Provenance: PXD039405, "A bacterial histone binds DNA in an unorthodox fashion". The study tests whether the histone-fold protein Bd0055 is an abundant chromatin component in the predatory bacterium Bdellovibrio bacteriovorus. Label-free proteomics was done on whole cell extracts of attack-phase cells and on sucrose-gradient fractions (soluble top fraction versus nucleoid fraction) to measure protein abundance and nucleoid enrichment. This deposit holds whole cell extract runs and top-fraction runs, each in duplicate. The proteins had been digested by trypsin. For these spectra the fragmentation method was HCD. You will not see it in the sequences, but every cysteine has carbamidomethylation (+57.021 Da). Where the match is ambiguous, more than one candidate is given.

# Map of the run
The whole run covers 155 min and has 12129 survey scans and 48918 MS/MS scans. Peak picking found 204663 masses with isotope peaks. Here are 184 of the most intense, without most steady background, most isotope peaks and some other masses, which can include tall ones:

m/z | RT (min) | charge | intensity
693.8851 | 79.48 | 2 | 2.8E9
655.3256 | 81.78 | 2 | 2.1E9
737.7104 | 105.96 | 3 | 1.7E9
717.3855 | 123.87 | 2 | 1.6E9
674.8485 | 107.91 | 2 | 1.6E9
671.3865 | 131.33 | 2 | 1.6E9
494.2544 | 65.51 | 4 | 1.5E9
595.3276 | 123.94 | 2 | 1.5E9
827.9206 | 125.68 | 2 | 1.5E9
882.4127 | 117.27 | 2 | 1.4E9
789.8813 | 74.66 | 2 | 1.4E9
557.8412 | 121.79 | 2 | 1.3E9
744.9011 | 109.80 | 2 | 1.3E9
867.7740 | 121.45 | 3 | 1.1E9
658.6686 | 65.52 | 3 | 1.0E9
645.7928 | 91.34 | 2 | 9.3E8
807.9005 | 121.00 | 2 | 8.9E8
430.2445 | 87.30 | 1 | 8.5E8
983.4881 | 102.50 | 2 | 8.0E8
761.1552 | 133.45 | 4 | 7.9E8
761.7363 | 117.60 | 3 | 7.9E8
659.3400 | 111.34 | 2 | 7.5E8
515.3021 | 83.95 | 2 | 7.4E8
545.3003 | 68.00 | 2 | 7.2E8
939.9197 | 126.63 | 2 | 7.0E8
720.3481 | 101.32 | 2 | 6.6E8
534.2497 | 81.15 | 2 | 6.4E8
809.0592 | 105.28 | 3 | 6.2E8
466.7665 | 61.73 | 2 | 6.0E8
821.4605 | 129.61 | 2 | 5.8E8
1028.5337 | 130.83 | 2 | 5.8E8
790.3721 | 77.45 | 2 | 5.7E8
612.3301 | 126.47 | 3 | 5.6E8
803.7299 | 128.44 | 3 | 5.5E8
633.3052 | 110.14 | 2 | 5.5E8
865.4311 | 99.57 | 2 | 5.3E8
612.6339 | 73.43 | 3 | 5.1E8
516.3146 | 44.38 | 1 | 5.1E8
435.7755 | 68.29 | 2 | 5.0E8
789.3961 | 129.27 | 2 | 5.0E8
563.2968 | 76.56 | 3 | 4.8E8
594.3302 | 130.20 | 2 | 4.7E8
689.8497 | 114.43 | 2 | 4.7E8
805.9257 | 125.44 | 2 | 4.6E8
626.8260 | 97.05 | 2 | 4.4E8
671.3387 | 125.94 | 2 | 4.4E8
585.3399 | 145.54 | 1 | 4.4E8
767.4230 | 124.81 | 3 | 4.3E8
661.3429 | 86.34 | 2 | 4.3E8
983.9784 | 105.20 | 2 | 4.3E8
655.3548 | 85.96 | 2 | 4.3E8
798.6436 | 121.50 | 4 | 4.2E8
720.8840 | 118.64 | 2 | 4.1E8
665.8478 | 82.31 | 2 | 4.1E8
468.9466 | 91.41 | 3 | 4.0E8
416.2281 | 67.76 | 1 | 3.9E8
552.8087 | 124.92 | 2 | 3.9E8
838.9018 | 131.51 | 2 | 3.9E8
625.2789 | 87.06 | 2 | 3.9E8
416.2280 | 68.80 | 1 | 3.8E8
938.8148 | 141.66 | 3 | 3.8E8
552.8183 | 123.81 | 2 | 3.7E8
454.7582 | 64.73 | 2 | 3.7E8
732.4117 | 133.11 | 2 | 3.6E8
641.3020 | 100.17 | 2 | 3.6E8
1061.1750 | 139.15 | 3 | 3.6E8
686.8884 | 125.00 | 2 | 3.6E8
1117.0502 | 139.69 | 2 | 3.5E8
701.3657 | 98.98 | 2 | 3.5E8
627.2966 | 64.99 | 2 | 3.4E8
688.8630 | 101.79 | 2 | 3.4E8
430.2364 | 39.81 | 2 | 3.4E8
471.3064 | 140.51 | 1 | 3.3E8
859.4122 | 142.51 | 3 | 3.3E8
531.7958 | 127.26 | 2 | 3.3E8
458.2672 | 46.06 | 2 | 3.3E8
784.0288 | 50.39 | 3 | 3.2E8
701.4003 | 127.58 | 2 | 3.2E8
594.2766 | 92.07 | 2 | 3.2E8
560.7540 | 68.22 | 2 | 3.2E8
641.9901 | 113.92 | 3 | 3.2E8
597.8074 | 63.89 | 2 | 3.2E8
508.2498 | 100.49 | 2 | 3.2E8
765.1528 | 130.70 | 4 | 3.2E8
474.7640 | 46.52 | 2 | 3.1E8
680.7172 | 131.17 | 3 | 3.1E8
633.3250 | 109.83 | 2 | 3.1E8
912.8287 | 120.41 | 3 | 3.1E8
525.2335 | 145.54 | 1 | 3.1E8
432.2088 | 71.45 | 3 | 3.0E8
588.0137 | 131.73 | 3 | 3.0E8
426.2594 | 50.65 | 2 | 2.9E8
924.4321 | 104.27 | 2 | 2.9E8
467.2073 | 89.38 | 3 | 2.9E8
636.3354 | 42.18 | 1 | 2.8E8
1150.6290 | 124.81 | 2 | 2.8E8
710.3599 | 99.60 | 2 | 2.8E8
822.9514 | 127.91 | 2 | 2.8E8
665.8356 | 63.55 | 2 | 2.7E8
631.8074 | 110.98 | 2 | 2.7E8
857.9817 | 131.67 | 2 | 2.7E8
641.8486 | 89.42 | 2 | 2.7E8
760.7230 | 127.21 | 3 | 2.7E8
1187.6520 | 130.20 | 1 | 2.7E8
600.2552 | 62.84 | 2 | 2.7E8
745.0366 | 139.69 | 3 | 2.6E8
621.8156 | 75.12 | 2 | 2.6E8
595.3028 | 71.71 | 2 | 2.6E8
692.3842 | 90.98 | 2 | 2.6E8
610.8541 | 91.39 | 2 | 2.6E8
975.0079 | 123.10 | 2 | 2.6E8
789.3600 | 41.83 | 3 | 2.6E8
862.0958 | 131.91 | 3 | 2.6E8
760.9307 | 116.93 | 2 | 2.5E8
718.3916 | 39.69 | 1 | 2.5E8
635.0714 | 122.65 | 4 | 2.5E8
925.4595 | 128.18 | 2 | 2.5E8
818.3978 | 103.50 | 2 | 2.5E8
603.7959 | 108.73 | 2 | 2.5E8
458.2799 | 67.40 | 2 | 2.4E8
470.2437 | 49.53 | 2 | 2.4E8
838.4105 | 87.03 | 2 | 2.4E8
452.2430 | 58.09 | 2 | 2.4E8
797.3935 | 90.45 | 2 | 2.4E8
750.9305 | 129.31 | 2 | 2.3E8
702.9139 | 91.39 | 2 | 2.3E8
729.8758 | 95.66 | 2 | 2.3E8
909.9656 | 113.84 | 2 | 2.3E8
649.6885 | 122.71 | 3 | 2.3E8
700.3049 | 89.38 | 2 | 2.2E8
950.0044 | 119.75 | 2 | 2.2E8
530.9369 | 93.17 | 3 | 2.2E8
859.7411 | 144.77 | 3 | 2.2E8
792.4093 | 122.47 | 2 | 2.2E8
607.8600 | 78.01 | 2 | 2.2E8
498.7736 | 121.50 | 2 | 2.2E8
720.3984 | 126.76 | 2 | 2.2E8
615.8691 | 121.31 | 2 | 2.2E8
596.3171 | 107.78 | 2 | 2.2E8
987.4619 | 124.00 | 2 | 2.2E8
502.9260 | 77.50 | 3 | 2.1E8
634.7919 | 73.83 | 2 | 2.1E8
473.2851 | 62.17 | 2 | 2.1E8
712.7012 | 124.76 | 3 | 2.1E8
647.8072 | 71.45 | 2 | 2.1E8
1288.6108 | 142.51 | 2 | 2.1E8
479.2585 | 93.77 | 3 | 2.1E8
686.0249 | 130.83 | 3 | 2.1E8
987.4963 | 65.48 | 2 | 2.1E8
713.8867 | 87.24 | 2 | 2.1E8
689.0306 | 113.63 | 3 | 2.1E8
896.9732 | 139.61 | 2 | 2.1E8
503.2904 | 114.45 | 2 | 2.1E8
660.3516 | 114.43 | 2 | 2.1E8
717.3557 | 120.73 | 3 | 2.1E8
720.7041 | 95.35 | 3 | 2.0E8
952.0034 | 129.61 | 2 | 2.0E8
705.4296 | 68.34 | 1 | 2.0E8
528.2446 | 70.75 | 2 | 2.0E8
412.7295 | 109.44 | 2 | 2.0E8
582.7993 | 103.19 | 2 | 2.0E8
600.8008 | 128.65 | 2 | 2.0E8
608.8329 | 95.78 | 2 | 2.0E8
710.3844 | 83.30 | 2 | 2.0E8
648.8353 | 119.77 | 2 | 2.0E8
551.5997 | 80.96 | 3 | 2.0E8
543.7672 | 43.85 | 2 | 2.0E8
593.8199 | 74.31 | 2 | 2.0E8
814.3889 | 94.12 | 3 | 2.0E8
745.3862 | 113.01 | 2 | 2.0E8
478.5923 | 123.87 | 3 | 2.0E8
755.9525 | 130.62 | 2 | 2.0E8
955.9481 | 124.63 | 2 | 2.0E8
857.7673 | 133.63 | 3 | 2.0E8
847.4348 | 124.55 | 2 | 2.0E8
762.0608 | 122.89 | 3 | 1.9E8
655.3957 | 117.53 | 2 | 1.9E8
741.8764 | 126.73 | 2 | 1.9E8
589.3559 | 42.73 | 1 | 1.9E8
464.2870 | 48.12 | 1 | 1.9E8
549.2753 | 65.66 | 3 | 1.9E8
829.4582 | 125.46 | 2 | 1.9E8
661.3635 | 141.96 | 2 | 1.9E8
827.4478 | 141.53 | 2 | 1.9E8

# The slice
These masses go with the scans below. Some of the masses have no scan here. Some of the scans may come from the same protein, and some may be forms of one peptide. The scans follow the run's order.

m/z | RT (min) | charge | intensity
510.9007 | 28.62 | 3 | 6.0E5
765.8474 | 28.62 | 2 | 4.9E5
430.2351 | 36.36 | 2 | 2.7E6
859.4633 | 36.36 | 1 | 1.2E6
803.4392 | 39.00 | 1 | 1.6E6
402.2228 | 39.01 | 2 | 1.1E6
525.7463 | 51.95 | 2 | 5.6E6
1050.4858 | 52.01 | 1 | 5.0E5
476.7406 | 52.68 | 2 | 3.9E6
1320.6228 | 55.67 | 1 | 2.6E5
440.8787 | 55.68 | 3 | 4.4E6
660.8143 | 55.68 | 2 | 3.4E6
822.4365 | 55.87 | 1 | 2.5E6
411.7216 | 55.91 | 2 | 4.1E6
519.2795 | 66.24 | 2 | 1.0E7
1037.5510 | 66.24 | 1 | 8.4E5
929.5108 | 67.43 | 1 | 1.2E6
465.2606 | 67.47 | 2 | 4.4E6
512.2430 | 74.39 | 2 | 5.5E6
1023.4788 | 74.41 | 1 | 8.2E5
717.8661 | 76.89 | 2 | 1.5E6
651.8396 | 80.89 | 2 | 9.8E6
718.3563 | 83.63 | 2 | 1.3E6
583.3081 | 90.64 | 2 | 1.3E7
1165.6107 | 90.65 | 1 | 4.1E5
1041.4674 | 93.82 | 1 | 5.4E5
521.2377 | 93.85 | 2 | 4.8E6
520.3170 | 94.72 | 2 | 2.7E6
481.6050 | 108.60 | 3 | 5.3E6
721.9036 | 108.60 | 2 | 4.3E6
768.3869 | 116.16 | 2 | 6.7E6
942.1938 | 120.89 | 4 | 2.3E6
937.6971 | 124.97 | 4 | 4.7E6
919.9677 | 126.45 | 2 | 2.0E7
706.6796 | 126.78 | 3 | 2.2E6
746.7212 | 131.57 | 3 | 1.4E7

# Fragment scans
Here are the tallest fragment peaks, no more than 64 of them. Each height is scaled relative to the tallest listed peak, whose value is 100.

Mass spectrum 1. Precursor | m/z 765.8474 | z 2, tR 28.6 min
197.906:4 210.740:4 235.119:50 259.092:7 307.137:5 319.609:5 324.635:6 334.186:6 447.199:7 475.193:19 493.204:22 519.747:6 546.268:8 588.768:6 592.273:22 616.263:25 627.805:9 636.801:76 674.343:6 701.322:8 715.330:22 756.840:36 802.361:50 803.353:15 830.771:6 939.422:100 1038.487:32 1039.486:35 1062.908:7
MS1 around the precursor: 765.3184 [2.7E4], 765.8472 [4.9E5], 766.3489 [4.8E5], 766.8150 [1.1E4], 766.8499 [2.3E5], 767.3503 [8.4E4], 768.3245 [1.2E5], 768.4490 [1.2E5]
Sequences that fit:
#1 EEPHVHSVGHCSR (99%)
Protein: Valine--tRNA ligase (valS, Q6MQK8)
Labelled peaks:
235.119: internal PH
259.092: b2
334.186: internal PHV
475.193: b4-H2O
493.204: b4
519.747: y9++
592.273: b5
616.263: y5
627.805: y11-H2O++
636.801: y11++
701.322: y12++
715.330: y6
756.840: parent-H2O++
802.361: y7
939.422: y8
1038.487: y9
1039.486: y9 iso1

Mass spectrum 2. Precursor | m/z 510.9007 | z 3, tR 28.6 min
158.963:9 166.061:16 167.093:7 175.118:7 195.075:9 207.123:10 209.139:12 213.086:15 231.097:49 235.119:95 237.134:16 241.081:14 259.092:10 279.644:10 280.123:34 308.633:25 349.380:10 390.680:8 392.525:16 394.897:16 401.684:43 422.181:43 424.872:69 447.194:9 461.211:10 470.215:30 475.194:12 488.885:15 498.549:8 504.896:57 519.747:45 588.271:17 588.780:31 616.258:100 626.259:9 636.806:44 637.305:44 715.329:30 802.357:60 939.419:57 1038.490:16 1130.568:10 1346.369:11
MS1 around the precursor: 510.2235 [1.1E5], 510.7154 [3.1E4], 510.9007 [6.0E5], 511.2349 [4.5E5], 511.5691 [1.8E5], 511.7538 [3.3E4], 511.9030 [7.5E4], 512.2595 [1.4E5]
Same neutral mass as scan 1, in a different charge state and at about the same time. Shared peaks include scan 1's b2, y5, y6, y7, y8, y9, y9++ and y11++.
Sequences that fit:
#1 EEPHVHSVGHCSR (99%)
Protein: Valine--tRNA ligase (valS, Q6MQK8)
Labelled peaks:
175.118: y1
207.123: internal PH-CO
209.139: internal HV-CO
231.097: a2
235.119: internal PH
237.134: internal HV
241.081: b2-H2O
259.092: b2
280.123: y4++
308.633: y5++
401.684: y7++
422.181: y3
424.872: y11+++
461.211: y8-H2O++
470.215: y8++
475.194: b4-H2O
504.896: parent-H2O+++
519.747: y9++
588.271: y10++
616.258: y5
636.806: y11++
637.305: y11++ iso1
715.329: y6
802.357: y7
939.419: y8
1038.490: y9

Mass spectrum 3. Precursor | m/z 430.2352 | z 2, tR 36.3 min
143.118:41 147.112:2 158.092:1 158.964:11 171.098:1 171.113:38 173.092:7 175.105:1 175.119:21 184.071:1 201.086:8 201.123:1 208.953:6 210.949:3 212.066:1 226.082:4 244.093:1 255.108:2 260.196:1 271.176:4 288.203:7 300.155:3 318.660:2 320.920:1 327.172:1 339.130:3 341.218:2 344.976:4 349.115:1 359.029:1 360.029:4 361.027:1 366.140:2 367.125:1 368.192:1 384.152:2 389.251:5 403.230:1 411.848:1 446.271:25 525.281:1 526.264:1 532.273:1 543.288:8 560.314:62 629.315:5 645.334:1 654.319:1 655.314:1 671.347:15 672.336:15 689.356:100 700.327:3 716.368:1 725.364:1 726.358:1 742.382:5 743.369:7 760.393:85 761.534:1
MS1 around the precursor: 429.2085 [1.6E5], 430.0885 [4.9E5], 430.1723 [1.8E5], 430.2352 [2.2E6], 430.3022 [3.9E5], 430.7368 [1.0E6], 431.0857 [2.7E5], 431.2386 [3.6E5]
Sequences that fit:
#1 VAENGTIR (99%)
Protein: Valine--tRNA ligase (valS, Q6MQK8)
Labelled peaks:
143.118: a2
158.092: y1-NH3
171.113: b2
173.092: internal AE-CO
175.119: y1
201.086: internal AE
226.082: internal EN-H2O
244.093: internal EN
271.176: y2-NH3
288.203: y2
300.155: b3
389.251: y3
446.271: y4
543.288: y5-NH3
560.314: y5
671.347: y6-H2O
672.336: y6-NH3
689.356: y6
742.382: y7-H2O
743.369: y7-NH3
760.393: y7

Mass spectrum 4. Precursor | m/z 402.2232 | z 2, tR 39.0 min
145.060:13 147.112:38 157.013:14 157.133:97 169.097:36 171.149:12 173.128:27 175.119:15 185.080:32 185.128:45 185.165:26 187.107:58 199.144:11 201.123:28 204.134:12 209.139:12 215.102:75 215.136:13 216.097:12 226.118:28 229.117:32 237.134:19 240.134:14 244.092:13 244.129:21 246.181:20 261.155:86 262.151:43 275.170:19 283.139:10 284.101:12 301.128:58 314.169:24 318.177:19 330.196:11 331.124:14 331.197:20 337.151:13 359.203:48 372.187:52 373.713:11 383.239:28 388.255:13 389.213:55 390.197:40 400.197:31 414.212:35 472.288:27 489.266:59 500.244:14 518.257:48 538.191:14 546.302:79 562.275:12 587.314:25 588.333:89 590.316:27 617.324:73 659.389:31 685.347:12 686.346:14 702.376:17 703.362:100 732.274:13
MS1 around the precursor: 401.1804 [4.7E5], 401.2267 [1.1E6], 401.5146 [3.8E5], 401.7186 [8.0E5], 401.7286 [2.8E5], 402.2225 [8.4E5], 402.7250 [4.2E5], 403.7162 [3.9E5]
Sequences that fit:
#1 GSLYHVK (90%)
Protein: Valine--tRNA ligase (valS, Q6MQK8)
Labelled peaks:
145.060: b2
147.112: y1
240.134: b3-H2O
246.181: y2
330.196: y5++
373.713: y6++
383.239: y3
546.302: y4
659.389: y5
Looks chimeric with: VDVVENK/2 at m/z 401.72, with b2 215.102, y2 261.155, b3 314.169, y3 390.197, y4 489.266, y5 588.333, y6 703.362

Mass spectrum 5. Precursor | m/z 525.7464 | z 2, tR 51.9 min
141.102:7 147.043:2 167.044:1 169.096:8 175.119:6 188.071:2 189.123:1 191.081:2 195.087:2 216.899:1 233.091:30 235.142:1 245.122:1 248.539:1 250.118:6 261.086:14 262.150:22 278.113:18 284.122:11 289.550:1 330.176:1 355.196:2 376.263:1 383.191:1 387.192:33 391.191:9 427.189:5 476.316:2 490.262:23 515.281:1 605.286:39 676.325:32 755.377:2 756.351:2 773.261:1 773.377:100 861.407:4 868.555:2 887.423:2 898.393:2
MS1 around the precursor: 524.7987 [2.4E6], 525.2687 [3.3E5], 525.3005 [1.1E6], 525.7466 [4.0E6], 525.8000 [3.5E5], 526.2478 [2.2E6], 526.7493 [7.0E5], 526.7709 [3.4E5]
Sequences that fit:
#1 YNPADVESR (99%)
Protein: Valine--tRNA ligase (valS, Q6MQK8)
Labelled peaks:
141.102: internal PA-CO
169.096: internal PA
175.119: y1
245.122: y2-NH3
250.118: a2
261.086: b2-NH3
262.150: y2
278.113: b2
284.122: internal PAD
383.191: internal PADV
387.192: y7++
391.191: y3
490.262: y4
605.286: y5
676.325: y6
756.351: y7-NH3
773.377: y7
887.423: y8

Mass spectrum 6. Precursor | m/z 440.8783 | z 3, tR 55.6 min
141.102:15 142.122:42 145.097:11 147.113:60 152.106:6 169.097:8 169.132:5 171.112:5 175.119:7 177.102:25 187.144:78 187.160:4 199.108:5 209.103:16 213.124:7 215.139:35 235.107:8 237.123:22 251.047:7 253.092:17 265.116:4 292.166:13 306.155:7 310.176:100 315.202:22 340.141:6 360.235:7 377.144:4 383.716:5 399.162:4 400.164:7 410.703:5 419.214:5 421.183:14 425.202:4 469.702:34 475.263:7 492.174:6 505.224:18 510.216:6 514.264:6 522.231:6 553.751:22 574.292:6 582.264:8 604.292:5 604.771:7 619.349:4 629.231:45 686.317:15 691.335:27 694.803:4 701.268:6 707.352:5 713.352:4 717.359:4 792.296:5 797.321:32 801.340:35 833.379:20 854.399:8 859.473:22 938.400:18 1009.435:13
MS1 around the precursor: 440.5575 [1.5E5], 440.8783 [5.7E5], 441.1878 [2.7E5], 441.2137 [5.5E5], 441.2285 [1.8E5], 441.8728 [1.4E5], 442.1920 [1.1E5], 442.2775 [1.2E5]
Sequences that fit:
#1 ITPAHDFNDYK (99%)
Protein: Valine--tRNA ligase (valS, Q6MQK8)
Labelled peaks:
141.102: internal PA-CO
147.113: y1
169.097: internal PA
171.112: internal TP-CO
187.144: a2
199.108: internal TP
209.103: internal AH
215.139: b2
253.092: internal HD
292.166: y2-H2O
306.155: internal PAH
310.176: y2
377.144: internal DFN
400.164: internal HDF
421.183: internal PAHD
425.202: y3
469.702: y7++
492.174: internal DFND
505.224: y8++
553.751: y9++
686.317: y5
801.340: y6
938.400: y7
1009.435: y8

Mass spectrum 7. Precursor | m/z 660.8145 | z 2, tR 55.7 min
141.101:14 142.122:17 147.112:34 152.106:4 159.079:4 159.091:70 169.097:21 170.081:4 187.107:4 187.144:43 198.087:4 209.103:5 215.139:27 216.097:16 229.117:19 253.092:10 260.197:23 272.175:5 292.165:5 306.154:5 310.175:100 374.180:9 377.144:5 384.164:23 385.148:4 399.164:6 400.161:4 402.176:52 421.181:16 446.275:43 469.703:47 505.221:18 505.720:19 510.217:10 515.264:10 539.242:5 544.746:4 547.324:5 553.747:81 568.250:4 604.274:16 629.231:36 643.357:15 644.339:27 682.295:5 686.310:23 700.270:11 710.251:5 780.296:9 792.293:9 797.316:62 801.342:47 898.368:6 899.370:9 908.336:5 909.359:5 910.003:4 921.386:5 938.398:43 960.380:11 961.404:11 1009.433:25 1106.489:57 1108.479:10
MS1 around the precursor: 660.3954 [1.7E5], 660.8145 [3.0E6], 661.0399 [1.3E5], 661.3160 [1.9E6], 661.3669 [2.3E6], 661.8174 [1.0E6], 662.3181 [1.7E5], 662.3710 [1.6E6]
The same neutral mass as scan 6, in a different charge state and at about the same time. Recurring here: scan 6's y2, y5, y6, y7, y7++, y8, y8++ and y9++.
Sequences that fit:
#1 ITPAHDFNDYK (99%)
Protein: Valine--tRNA ligase (valS, Q6MQK8)
Labelled peaks:
141.101: internal PA-CO
147.112: y1
169.097: internal PA
187.144: a2
209.103: internal AH
215.139: b2
253.092: internal HD
292.165: y2-H2O
306.154: internal PAH
310.175: y2
377.144: internal DFN
400.161: internal HDF
421.181: internal PAHD
469.703: y7++
505.221: y8++
505.720: y8++ iso1
539.242: y4
544.746: y9-H2O++
553.747: y9++
568.250: internal PAHDF
604.274: y10++
682.295: internal PAHDFN
686.310: y5
801.342: y6
938.398: y7
1009.433: y8
1106.489: y9

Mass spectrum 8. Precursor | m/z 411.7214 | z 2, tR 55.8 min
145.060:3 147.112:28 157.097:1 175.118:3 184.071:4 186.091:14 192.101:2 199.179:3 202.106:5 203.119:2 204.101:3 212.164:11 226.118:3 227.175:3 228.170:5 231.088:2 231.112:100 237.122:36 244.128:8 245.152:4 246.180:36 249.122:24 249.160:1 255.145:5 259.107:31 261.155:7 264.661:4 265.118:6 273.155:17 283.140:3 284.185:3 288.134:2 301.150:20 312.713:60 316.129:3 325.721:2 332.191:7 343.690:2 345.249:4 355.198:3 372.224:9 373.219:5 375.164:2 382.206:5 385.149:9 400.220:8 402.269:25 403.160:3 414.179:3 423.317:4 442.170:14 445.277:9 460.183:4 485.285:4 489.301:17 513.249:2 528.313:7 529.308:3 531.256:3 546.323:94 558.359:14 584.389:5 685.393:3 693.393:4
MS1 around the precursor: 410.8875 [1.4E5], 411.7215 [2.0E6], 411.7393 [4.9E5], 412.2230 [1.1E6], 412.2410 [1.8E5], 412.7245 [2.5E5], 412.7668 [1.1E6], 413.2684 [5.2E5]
Sequences that fit:
#1 EFGSGVVK (99%)
Protein: Valine--tRNA ligase (valS, Q6MQK8)
Labelled peaks:
147.112: y1
226.118: internal SGV-H2O
228.170: y2-H2O
244.128: internal SGV
245.152: y5++
246.180: y2
249.122: a2
259.107: b2-H2O
264.661: y6-H2O++
301.150: internal GSGV
316.129: b3-H2O
345.249: y3
402.269: y4
403.160: b4-H2O
460.183: b5-H2O
489.301: y5
528.313: y6-H2O
546.323: y6
693.393: y7

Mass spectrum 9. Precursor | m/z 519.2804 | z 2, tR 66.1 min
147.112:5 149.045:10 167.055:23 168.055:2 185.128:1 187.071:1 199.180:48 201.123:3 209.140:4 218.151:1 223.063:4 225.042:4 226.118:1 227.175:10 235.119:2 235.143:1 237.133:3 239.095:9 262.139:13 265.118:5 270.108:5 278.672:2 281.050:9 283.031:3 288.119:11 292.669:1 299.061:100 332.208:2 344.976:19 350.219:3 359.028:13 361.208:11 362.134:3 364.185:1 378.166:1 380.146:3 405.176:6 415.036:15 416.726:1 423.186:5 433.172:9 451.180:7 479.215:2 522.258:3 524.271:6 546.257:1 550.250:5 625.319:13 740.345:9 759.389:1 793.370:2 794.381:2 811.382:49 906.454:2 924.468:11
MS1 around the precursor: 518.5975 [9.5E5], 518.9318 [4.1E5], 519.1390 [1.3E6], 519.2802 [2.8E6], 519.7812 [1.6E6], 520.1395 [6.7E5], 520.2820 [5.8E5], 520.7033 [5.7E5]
Sequences that fit:
#1 IIADTYVDK (99%)
Protein: Valine--tRNA ligase (valS, Q6MQK8)
Labelled peaks:
147.112: y1
199.180: a2
227.175: b2
262.139: y2
270.108: internal ADT-H2O
288.119: internal ADT
361.208: y3
362.134: internal DTY-H2O
364.185: internal TYV
378.166: internal YVD
380.146: internal DTY
451.180: internal ADTY
479.215: internal DTYV
524.271: y4
625.319: y5
740.345: y6
793.370: y7-H2O
811.382: y7
906.454: y8-H2O
924.468: y8

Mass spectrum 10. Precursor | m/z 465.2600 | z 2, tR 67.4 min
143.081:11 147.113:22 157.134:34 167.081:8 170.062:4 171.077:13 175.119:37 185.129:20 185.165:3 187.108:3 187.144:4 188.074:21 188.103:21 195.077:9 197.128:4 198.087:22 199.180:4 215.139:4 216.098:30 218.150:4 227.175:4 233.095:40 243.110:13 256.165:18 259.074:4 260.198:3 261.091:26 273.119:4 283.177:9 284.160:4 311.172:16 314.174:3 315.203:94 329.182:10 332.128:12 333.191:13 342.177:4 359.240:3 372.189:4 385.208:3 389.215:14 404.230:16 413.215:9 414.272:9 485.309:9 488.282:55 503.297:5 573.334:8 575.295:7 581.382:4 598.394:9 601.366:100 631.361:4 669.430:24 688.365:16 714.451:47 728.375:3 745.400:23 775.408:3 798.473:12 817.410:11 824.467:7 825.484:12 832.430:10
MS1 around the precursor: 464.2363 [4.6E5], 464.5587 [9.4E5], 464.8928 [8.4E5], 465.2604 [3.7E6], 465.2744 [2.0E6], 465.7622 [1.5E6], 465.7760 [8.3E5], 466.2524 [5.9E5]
Sequences that fit:
#1 MEALAVPAK (99%)
Protein: Valine--tRNA ligase (valS, Q6MQK8)
Labelled peaks:
147.113: y1
218.150: y2
233.095: a2
256.165: internal ALA
261.091: b2
314.174: internal EAL
315.203: y3
332.128: b3
385.208: internal EALA
414.272: y4
485.309: y5
598.394: y6
669.430: y7
798.473: y8
Looks chimeric with: NTIIVVDR/2 at m/z 465.27, with y1 175.119, b2 216.098, b3 329.182, y3 389.215, y4 488.282, y5 601.366, y6 714.451

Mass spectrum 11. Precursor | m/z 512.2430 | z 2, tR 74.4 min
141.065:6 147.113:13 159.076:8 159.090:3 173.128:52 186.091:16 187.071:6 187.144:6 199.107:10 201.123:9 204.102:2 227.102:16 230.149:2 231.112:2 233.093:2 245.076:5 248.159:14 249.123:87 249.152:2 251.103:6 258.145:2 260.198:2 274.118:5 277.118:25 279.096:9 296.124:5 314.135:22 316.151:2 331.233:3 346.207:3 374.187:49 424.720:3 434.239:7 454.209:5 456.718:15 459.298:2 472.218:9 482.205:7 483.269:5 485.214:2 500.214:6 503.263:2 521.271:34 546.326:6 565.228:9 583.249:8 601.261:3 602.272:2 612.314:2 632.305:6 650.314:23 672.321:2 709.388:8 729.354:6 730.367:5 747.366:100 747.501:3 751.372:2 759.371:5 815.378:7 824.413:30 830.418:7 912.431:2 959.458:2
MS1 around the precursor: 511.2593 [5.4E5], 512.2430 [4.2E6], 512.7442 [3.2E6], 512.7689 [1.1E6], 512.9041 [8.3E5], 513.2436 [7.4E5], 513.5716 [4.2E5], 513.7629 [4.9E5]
Sequences that fit:
#1 FEPESWTK (99%)
Protein: Valine--tRNA ligase (valS, Q6MQK8)
Labelled peaks:
147.113: y1
159.090: Imm-W
199.107: internal EP-CO
227.102: internal EP
230.149: y2-H2O
248.159: y2
249.123: a2
274.118: internal SW
277.118: b2
296.124: internal PES-H2O
314.135: internal PES
374.187: y6++
434.239: y3
500.214: internal PESW
503.263: y4-H2O
521.271: y4
601.261: internal PESWT
632.305: y5-H2O
650.314: y5
729.354: y6-H2O
747.366: y6
Looks chimeric with: GEIYDEAFEHAQK/3 at m/z 512.90, with b2 187.071, y3 346.207, y4 483.269, y7 830.418, y8 959.458

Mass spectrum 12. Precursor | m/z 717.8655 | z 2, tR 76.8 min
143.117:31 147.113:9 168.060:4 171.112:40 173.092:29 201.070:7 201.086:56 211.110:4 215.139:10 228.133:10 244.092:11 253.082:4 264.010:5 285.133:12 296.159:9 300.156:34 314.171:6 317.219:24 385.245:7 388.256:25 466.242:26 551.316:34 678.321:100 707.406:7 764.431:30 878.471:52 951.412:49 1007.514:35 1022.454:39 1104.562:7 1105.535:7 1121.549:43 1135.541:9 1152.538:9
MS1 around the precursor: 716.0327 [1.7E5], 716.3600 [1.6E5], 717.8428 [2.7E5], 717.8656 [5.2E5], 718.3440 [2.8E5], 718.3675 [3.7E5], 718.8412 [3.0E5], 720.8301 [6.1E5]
Sequences that fit:
#1 AEINENGGVYAGLK (99%)
Protein: Valine--tRNA ligase (valS, Q6MQK8)
Labelled peaks:
143.117: internal GL-CO
147.113: y1
171.112: internal GL
173.092: a2
201.086: b2
228.133: internal IN
244.092: internal NE
296.159: b3-H2O
314.171: b3
317.219: y3
388.256: y4
551.316: y5
707.406: y7
764.431: y8
878.471: y9
1007.514: y10
1121.549: y11

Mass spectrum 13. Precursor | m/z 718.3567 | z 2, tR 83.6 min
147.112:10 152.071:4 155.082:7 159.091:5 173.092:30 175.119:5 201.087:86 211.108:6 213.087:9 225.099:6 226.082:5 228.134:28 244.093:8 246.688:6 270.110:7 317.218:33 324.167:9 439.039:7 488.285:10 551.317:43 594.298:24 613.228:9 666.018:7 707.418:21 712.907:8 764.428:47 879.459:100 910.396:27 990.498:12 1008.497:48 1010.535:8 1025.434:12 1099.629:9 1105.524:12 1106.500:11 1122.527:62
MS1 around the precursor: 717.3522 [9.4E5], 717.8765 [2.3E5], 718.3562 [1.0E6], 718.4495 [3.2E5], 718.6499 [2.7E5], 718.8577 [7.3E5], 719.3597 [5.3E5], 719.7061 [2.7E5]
Relative to scan 12, this peptide measures about 0.98 Da heavier. Shared peaks include scan 12's b2, y1, y3, y5 and y8. Shifted by that mass: scan 12's y9 to 879.459, y10 to 1008.497.
Sequences that fit:
#1 AEINEN[Deamidated]GGVYAGLK (99%)
Protein: Valine--tRNA ligase (valS, Q6MQK8)
Labelled peaks:
147.112: y1
173.092: a2
201.087: b2
226.082: internal NE-H2O
228.134: internal IN
244.093: internal NE
317.218: y3
551.317: y5
764.428: y8
879.459: y9
1008.497: y10
1105.524: y11-NH3

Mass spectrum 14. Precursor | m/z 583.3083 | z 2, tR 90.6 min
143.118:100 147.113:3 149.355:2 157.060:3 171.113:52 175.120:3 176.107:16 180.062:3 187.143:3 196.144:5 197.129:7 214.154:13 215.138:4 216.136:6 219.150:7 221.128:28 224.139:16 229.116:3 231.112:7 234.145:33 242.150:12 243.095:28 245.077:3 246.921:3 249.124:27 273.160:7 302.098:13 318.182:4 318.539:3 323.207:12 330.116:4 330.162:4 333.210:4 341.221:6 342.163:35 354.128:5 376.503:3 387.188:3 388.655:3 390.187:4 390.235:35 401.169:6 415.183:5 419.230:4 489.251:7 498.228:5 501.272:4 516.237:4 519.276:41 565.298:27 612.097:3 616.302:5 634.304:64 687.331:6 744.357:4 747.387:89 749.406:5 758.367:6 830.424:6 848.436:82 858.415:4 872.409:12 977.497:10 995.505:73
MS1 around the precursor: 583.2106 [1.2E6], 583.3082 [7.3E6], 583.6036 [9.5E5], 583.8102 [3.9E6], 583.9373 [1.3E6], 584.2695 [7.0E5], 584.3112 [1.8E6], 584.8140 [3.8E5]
Sequences that fit:
#1 AVFTLDEGVSK (99%)
Protein: Valine--tRNA ligase (valS, Q6MQK8)
Labelled peaks:
143.118: a2
147.113: y1
171.113: b2
187.143: internal TL-CO
197.129: internal TL-H2O
215.138: internal TL
216.136: y2-H2O
221.128: internal FT-CO
231.112: internal FT-H2O
234.145: y2
245.077: internal DE
249.124: internal FT
302.098: internal DEG
318.182: b3
333.210: y3
390.235: y4
401.169: internal DEGV
415.183: internal LDEG
419.230: b4
489.251: y9-H2O++
501.272: y5-H2O
519.276: y5
634.304: y6
747.387: y7
758.367: b7-H2O
830.424: y8-H2O
848.436: y8
977.497: y9-H2O
995.505: y9

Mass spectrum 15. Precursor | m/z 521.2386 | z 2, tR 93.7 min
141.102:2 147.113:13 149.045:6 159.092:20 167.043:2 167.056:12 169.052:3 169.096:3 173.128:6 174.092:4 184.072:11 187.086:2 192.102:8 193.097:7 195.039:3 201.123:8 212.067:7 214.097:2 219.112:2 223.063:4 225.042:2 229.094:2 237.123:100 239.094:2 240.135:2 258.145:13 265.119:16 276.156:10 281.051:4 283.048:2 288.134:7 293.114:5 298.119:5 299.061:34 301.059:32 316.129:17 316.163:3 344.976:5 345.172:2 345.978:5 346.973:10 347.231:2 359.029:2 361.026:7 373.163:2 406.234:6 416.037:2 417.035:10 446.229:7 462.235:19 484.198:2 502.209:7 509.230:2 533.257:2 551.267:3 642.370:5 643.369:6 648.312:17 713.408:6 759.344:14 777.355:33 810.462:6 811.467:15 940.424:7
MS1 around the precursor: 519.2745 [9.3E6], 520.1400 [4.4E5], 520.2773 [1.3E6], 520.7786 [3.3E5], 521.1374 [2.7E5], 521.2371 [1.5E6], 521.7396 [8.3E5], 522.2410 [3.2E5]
Sequences that fit:
#1 TYEWWEK (99%)
Protein: Valine--tRNA ligase (valS, Q6MQK8)
Labelled peaks:
147.113: y1
159.092: Imm-W
237.123: a2
258.145: y2-H2O
265.119: b2
276.156: y2
288.134: internal EW-CO
293.114: internal YE
298.119: internal EW-H2O
316.129: internal EW
345.172: internal WW-CO
373.163: internal WW
462.235: y3
484.198: internal EWW-H2O
502.209: internal EWW
648.312: y4
759.344: y5-H2O
777.355: y5
940.424: y6

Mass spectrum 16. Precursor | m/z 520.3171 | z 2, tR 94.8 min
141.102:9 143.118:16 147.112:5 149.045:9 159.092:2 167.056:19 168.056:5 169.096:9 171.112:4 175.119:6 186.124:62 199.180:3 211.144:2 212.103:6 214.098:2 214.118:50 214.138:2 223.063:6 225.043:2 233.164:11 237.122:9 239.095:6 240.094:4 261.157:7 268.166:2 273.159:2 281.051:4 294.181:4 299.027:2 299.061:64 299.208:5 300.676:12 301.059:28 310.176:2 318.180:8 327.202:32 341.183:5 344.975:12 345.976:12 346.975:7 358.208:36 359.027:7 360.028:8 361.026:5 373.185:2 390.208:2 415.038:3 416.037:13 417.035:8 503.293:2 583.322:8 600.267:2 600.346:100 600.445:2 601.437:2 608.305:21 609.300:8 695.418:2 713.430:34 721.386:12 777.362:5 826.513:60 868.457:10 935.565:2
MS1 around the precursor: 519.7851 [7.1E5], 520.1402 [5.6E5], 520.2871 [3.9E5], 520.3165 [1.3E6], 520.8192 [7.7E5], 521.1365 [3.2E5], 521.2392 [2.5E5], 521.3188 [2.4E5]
Sequences that fit:
#1 NVLLPLTNR (99%)
Protein: Valine--tRNA ligase (valS, Q6MQK8)
Labelled peaks:
175.119: y1
186.124: a2
211.144: internal LP
214.118: b2
299.208: a3
300.676: y5++
310.176: b3-NH3
327.202: b3
373.185: y3-NH3
390.208: y3
503.293: y4
583.322: y5-NH3
600.346: y5
695.418: y6-H2O
713.430: y6
826.513: y7

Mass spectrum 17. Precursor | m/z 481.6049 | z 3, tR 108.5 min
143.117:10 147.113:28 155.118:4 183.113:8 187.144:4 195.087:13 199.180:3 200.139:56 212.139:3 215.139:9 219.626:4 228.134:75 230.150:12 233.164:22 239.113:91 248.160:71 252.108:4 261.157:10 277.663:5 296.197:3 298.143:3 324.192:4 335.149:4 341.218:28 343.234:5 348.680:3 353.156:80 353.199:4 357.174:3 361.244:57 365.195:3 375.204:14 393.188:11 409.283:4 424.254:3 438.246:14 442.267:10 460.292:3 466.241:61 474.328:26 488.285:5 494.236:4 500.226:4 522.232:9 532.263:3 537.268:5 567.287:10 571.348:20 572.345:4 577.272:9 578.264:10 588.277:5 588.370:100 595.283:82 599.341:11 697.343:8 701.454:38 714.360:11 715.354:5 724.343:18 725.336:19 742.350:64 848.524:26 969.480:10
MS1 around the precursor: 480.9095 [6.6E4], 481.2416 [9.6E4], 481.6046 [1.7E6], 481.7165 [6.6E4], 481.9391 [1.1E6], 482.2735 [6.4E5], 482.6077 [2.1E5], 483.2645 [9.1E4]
Sequences that fit:
#1 THNLEFINILTK (99%)
Protein: Valine--tRNA ligase (valS, Q6MQK8)
Labelled peaks:
147.113: y1
187.144: internal LT-CO
200.139: internal NL-CO
215.139: internal LT
228.134: internal NL
230.150: y2-H2O
233.164: internal FI-CO
239.113: b2
248.160: y2
252.108: internal HN
261.157: internal FI
298.143: b5++
335.149: b3-H2O
341.218: internal INI
343.234: y3-H2O
353.156: b3
357.174: internal NLE
361.244: y3
365.195: internal HNL
375.204: internal FIN
438.246: a4
442.267: internal NILT
466.241: b4
474.328: y4
488.285: internal FINI
494.236: internal HNLE
567.287: a5
571.348: y5-NH3
577.272: b5-H2O
588.370: y5
595.283: b5
701.454: y6
714.360: a6
724.343: b6-H2O
742.350: b6
848.524: y7
969.480: b8

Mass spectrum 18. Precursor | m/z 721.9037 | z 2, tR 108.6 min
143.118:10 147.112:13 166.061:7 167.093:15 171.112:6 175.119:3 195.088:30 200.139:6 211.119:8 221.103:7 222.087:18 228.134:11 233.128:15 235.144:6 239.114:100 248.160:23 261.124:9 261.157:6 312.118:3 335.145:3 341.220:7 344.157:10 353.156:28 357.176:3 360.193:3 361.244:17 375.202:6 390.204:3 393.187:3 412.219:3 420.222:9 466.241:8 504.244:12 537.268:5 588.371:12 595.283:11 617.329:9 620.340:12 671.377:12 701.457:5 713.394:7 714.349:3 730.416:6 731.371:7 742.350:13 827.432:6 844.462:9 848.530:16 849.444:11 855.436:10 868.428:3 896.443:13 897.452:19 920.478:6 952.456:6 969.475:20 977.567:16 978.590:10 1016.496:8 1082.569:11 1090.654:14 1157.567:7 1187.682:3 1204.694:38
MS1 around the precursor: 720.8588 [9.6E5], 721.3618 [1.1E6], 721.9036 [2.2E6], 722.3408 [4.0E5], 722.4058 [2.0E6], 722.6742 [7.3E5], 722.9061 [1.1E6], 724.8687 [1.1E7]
Same neutral mass as scan 17, in a different charge state and at about the same time. The peaks in common include that scan's b6, b8, y1, y2, y3, y5, y6 and y7.
Sequences that fit:
#1 THNLEFINILTK (99%)
Protein: Valine--tRNA ligase (valS, Q6MQK8)
Labelled peaks:
147.112: y1
200.139: internal NL-CO
211.119: a2
221.103: b2-H2O
228.134: internal NL
239.114: b2
248.160: y2
335.145: b3-H2O
341.220: internal INI
353.156: b3
357.176: internal NLE
361.244: y3
375.202: internal FIN
390.204: internal LEF
466.241: b4
504.244: internal NLEF
588.371: y5
595.283: b5
671.377: y11++
701.457: y6
713.394: parent-NH3++
742.350: b6
848.530: y7
855.436: b7
952.456: b8-NH3
969.475: b8
977.567: y8
1082.569: b9
1090.654: y9
1204.694: y10

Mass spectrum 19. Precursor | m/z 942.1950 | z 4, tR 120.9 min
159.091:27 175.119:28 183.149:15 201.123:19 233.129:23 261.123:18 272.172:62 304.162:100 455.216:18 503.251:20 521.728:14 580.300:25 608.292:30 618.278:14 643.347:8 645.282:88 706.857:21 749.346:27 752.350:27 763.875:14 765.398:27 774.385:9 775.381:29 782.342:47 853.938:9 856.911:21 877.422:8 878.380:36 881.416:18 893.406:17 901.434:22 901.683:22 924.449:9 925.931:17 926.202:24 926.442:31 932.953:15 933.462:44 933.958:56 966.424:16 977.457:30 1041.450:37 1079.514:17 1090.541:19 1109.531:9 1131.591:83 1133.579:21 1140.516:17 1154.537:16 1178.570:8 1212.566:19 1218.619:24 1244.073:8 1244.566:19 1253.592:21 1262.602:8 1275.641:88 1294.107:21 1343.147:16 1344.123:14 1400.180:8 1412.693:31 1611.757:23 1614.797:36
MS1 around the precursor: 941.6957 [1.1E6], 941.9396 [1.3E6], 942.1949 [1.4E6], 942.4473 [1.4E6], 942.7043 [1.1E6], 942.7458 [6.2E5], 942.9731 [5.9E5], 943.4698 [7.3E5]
Sequences that fit:
#1 YPLEDGSGFLVVATTRPETM[Oxidation]LGDSAVCVHPEDER via the M+2 peak (90%)
Protein: Valine--tRNA ligase (valS, Q6MQK8)
Labelled peaks:
175.119: y1
233.129: a2
261.123: b2
304.162: y2
455.216: internal PLED
503.251: b4
618.278: b5
645.282: y5
782.342: y6
853.938: b16++
881.416: y7
933.462: y25+++
966.424: b9
1041.450: y8
1079.514: b10
1140.516: y9
1178.570: b11
1244.073: y22++
1244.566: y22++ iso1
1343.147: y24++

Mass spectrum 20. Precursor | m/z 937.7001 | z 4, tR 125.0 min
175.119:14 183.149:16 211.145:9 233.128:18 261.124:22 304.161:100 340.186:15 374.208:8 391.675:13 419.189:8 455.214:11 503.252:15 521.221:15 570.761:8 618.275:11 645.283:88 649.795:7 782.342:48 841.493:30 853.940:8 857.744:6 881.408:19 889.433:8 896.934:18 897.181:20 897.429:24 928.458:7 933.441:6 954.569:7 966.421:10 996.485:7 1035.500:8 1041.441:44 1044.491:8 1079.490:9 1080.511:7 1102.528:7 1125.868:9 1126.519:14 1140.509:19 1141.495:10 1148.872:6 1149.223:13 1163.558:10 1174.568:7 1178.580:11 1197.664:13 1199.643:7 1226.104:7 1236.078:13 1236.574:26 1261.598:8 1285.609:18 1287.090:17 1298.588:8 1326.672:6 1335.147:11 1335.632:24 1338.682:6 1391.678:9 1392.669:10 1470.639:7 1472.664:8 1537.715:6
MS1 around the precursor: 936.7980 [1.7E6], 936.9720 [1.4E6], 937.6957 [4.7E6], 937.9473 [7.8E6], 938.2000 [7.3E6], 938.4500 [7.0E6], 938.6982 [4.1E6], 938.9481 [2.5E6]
Sequences that fit:
#1 YPLEDGSGFLVVATTRPETMLGDSAVCVHPEDER (99%)
Protein: Valine--tRNA ligase (valS, Q6MQK8)
Labelled peaks:
175.119: y1
183.149: internal PL-CO
211.145: internal PL
233.128: a2
261.124: b2
304.161: y2
340.186: internal PLE
374.208: b3
391.675: y6++
419.189: y3
455.214: internal PLED
503.252: b4
521.221: y8++
570.761: y9++
618.275: b5
645.283: y5
649.795: y11++
782.342: y6
853.940: b16++
881.408: y7
896.934: y33++++
897.181: y33++++ iso1
897.429: y33++++ iso2
933.441: parent-NH3++++
966.421: b9
1041.441: y8
1079.490: b10
1140.509: y9
1141.495: y20-NH3++
1148.872: b32+++
1178.580: b11
1236.078: y22++
1236.574: y22++ iso1
1285.609: y23++
1298.588: y11
1335.147: y24++
1391.678: y25++
1470.639: y13

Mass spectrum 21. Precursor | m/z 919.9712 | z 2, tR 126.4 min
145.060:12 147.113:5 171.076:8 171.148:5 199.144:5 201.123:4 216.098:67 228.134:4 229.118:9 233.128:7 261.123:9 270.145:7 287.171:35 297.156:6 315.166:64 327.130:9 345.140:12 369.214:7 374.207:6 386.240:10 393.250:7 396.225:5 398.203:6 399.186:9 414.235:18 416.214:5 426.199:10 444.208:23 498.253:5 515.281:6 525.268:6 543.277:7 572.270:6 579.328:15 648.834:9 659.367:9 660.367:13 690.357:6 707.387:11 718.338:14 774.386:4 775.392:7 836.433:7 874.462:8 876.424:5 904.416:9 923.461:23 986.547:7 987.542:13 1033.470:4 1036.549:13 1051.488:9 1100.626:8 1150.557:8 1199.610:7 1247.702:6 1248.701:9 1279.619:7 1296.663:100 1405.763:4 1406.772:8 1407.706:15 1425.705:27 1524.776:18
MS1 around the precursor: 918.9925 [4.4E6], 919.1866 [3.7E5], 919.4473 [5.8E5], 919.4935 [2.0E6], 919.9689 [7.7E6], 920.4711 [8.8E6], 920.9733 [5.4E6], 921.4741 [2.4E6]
Sequences that fit:
#1 SGAVVEPYLSEQWFVK (99%)
Protein: Valine--tRNA ligase (valS, Q6MQK8)
Labelled peaks:
145.060: b2
147.113: y1
171.148: internal VV-CO
199.144: internal VV
201.123: internal LS
216.098: b3
228.134: internal GAV
229.118: internal VE
233.128: internal PY-CO
261.123: internal PY
287.171: a4
297.156: b4-H2O
315.166: b4
327.130: internal SEQ-H2O
345.140: internal SEQ
374.207: internal PYL
386.240: a5
393.250: y3
396.225: b5-H2O
414.235: b5
515.281: a6
525.268: b6-H2O
543.277: b6
579.328: y4
648.834: y10++
690.357: y5-NH3
707.387: y5
718.338: internal PYLSEQ
836.433: y6
923.461: y7
1036.549: y8
1199.610: y9
1296.663: y10
1407.706: y11-H2O
1425.705: y11
1524.776: y12

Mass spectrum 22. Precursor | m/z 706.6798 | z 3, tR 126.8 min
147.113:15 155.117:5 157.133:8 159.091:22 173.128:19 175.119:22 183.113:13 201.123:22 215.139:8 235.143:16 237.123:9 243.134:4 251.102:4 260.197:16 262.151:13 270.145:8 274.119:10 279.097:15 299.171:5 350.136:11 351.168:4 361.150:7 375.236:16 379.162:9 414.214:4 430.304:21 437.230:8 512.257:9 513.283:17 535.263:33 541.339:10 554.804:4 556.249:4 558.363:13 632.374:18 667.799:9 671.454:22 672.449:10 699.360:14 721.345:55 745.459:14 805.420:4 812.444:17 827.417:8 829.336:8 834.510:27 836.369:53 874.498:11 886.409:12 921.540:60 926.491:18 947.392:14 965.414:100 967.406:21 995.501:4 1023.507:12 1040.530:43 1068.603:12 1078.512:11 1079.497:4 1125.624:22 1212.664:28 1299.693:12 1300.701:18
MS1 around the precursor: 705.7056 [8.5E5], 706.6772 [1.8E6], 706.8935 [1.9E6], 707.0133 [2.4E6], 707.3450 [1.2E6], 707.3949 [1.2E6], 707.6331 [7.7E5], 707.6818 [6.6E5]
Sequences that fit:
#1 VYLHWLNNIEDWCISR (99%)
Protein: Valine--tRNA ligase (valS, Q6MQK8)
Labelled peaks:
159.091: Imm-W
173.128: internal IS-CO
175.119: y1
183.113: internal IS-H2O
201.123: internal IS
215.139: internal IE-CO
235.143: a2
243.134: internal IE
262.151: y2
375.236: y3
414.214: internal YLH
437.230: internal LHW
512.257: b8-NH3++
513.283: b4
535.263: y4
699.360: b5
721.345: y5
812.444: b6
836.369: y6
926.491: b7
965.414: y7
1023.507: b8-NH3
1040.530: b8

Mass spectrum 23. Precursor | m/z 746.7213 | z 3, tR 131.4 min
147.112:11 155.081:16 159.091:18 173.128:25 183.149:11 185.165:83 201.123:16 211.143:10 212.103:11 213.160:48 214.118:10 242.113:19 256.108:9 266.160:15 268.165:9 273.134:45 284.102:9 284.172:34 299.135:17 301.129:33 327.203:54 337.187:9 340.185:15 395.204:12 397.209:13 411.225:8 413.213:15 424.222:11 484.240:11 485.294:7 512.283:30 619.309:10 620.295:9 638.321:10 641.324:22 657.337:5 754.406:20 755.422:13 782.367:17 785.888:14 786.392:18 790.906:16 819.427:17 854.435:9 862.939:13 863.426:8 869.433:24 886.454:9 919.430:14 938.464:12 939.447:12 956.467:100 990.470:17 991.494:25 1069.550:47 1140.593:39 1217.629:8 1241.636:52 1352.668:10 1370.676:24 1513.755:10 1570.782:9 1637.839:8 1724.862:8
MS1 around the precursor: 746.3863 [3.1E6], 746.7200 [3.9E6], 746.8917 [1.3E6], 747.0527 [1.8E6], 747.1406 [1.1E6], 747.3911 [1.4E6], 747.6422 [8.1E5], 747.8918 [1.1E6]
Sequences that fit:
#1 LVNWSGPLETAISDLEVEHK via the M+1 peak (99%)
Protein: Valine--tRNA ligase (valS, Q6MQK8)
Labelled peaks:
147.112: y1
155.081: internal GP
159.091: Imm-W
173.128: internal IS-CO
183.149: internal PL-CO
185.165: a2
201.123: internal IS
211.143: internal PL
213.160: b2
214.118: internal VN
242.113: internal SGP
266.160: y2-H2O
268.165: internal GPL
273.134: internal NW-CO
284.172: y2
301.129: internal NW
327.203: b3
340.185: internal PLE
395.204: y3-H2O
397.209: internal GPLE
413.213: y3
512.283: y4
641.324: y5
657.337: b6
754.406: y6
790.906: y14++
819.427: y15++
862.939: y16++
869.433: y7
938.464: y8-H2O
939.447: y8-NH3
956.467: y8
1069.550: y9
1140.593: y10
1241.636: y11
1352.668: y12-H2O
1370.676: y12
1637.839: y15
1724.862: y16

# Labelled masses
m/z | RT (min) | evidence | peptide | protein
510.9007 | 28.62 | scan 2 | EEPHVHSVGHCSR | valS
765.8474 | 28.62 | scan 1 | EEPHVHSVGHCSR | valS
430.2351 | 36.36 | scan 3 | VAENGTIR | valS
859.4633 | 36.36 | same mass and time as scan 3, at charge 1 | VAENGTIR | valS
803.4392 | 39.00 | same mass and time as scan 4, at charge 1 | GSLYHVK | valS
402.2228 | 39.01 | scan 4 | GSLYHVK | valS
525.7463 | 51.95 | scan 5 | YNPADVESR | valS
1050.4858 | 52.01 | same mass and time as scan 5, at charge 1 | YNPADVESR | valS
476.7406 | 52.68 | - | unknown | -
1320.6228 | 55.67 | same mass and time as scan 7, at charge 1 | ITPAHDFNDYK | valS
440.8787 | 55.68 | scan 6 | ITPAHDFNDYK | valS
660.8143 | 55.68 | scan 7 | ITPAHDFNDYK | valS
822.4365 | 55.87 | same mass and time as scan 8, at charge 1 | EFGSGVVK | valS
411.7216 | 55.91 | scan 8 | EFGSGVVK | valS
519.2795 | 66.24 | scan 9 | IIADTYVDK | valS
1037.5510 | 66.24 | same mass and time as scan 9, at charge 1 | IIADTYVDK | valS
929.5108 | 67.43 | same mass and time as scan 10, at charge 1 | MEALAVPAK | valS
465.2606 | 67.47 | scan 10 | MEALAVPAK | valS
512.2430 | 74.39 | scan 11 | FEPESWTK | valS
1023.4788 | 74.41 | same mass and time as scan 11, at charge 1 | FEPESWTK | valS
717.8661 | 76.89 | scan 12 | AEINENGGVYAGLK | valS
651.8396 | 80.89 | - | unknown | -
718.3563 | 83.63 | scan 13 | AEINEN[Deamidated]GGVYAGLK | valS
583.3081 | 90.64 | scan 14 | AVFTLDEGVSK | valS
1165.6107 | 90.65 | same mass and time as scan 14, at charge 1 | AVFTLDEGVSK | valS
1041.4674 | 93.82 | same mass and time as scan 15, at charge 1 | TYEWWEK | valS
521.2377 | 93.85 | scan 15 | TYEWWEK | valS
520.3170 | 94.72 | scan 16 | NVLLPLTNR | valS
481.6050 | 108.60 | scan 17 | THNLEFINILTK | valS
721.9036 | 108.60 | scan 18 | THNLEFINILTK | valS
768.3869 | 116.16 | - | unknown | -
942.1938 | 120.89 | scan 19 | YPLEDGSGFLVVATTRPETM[Oxidation]LGDSAVCVHPEDER via the M+2 peak | valS
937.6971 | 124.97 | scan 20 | YPLEDGSGFLVVATTRPETMLGDSAVCVHPEDER | valS
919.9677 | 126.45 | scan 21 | SGAVVEPYLSEQWFVK | valS
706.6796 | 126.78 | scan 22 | VYLHWLNNIEDWCISR | valS
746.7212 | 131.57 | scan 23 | LVNWSGPLETAISDLEVEHK via the M+1 peak | valS

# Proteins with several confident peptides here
- Scans 1, 2, 3, 4, 5, 6, 7, 8, 9, 10, 11, 12, 13, 14, 15, 16, 17, 18, 19, 20, 21, 22 and 23: 18 peptides of Valine--tRNA ligase (valS, Q6MQK8). These scans cover residues 11-26, 146-156, 177-196, 200-240, 248-256, 260-287, 291-302, 304-317, 338-375 and 377-408 of its 894 residues.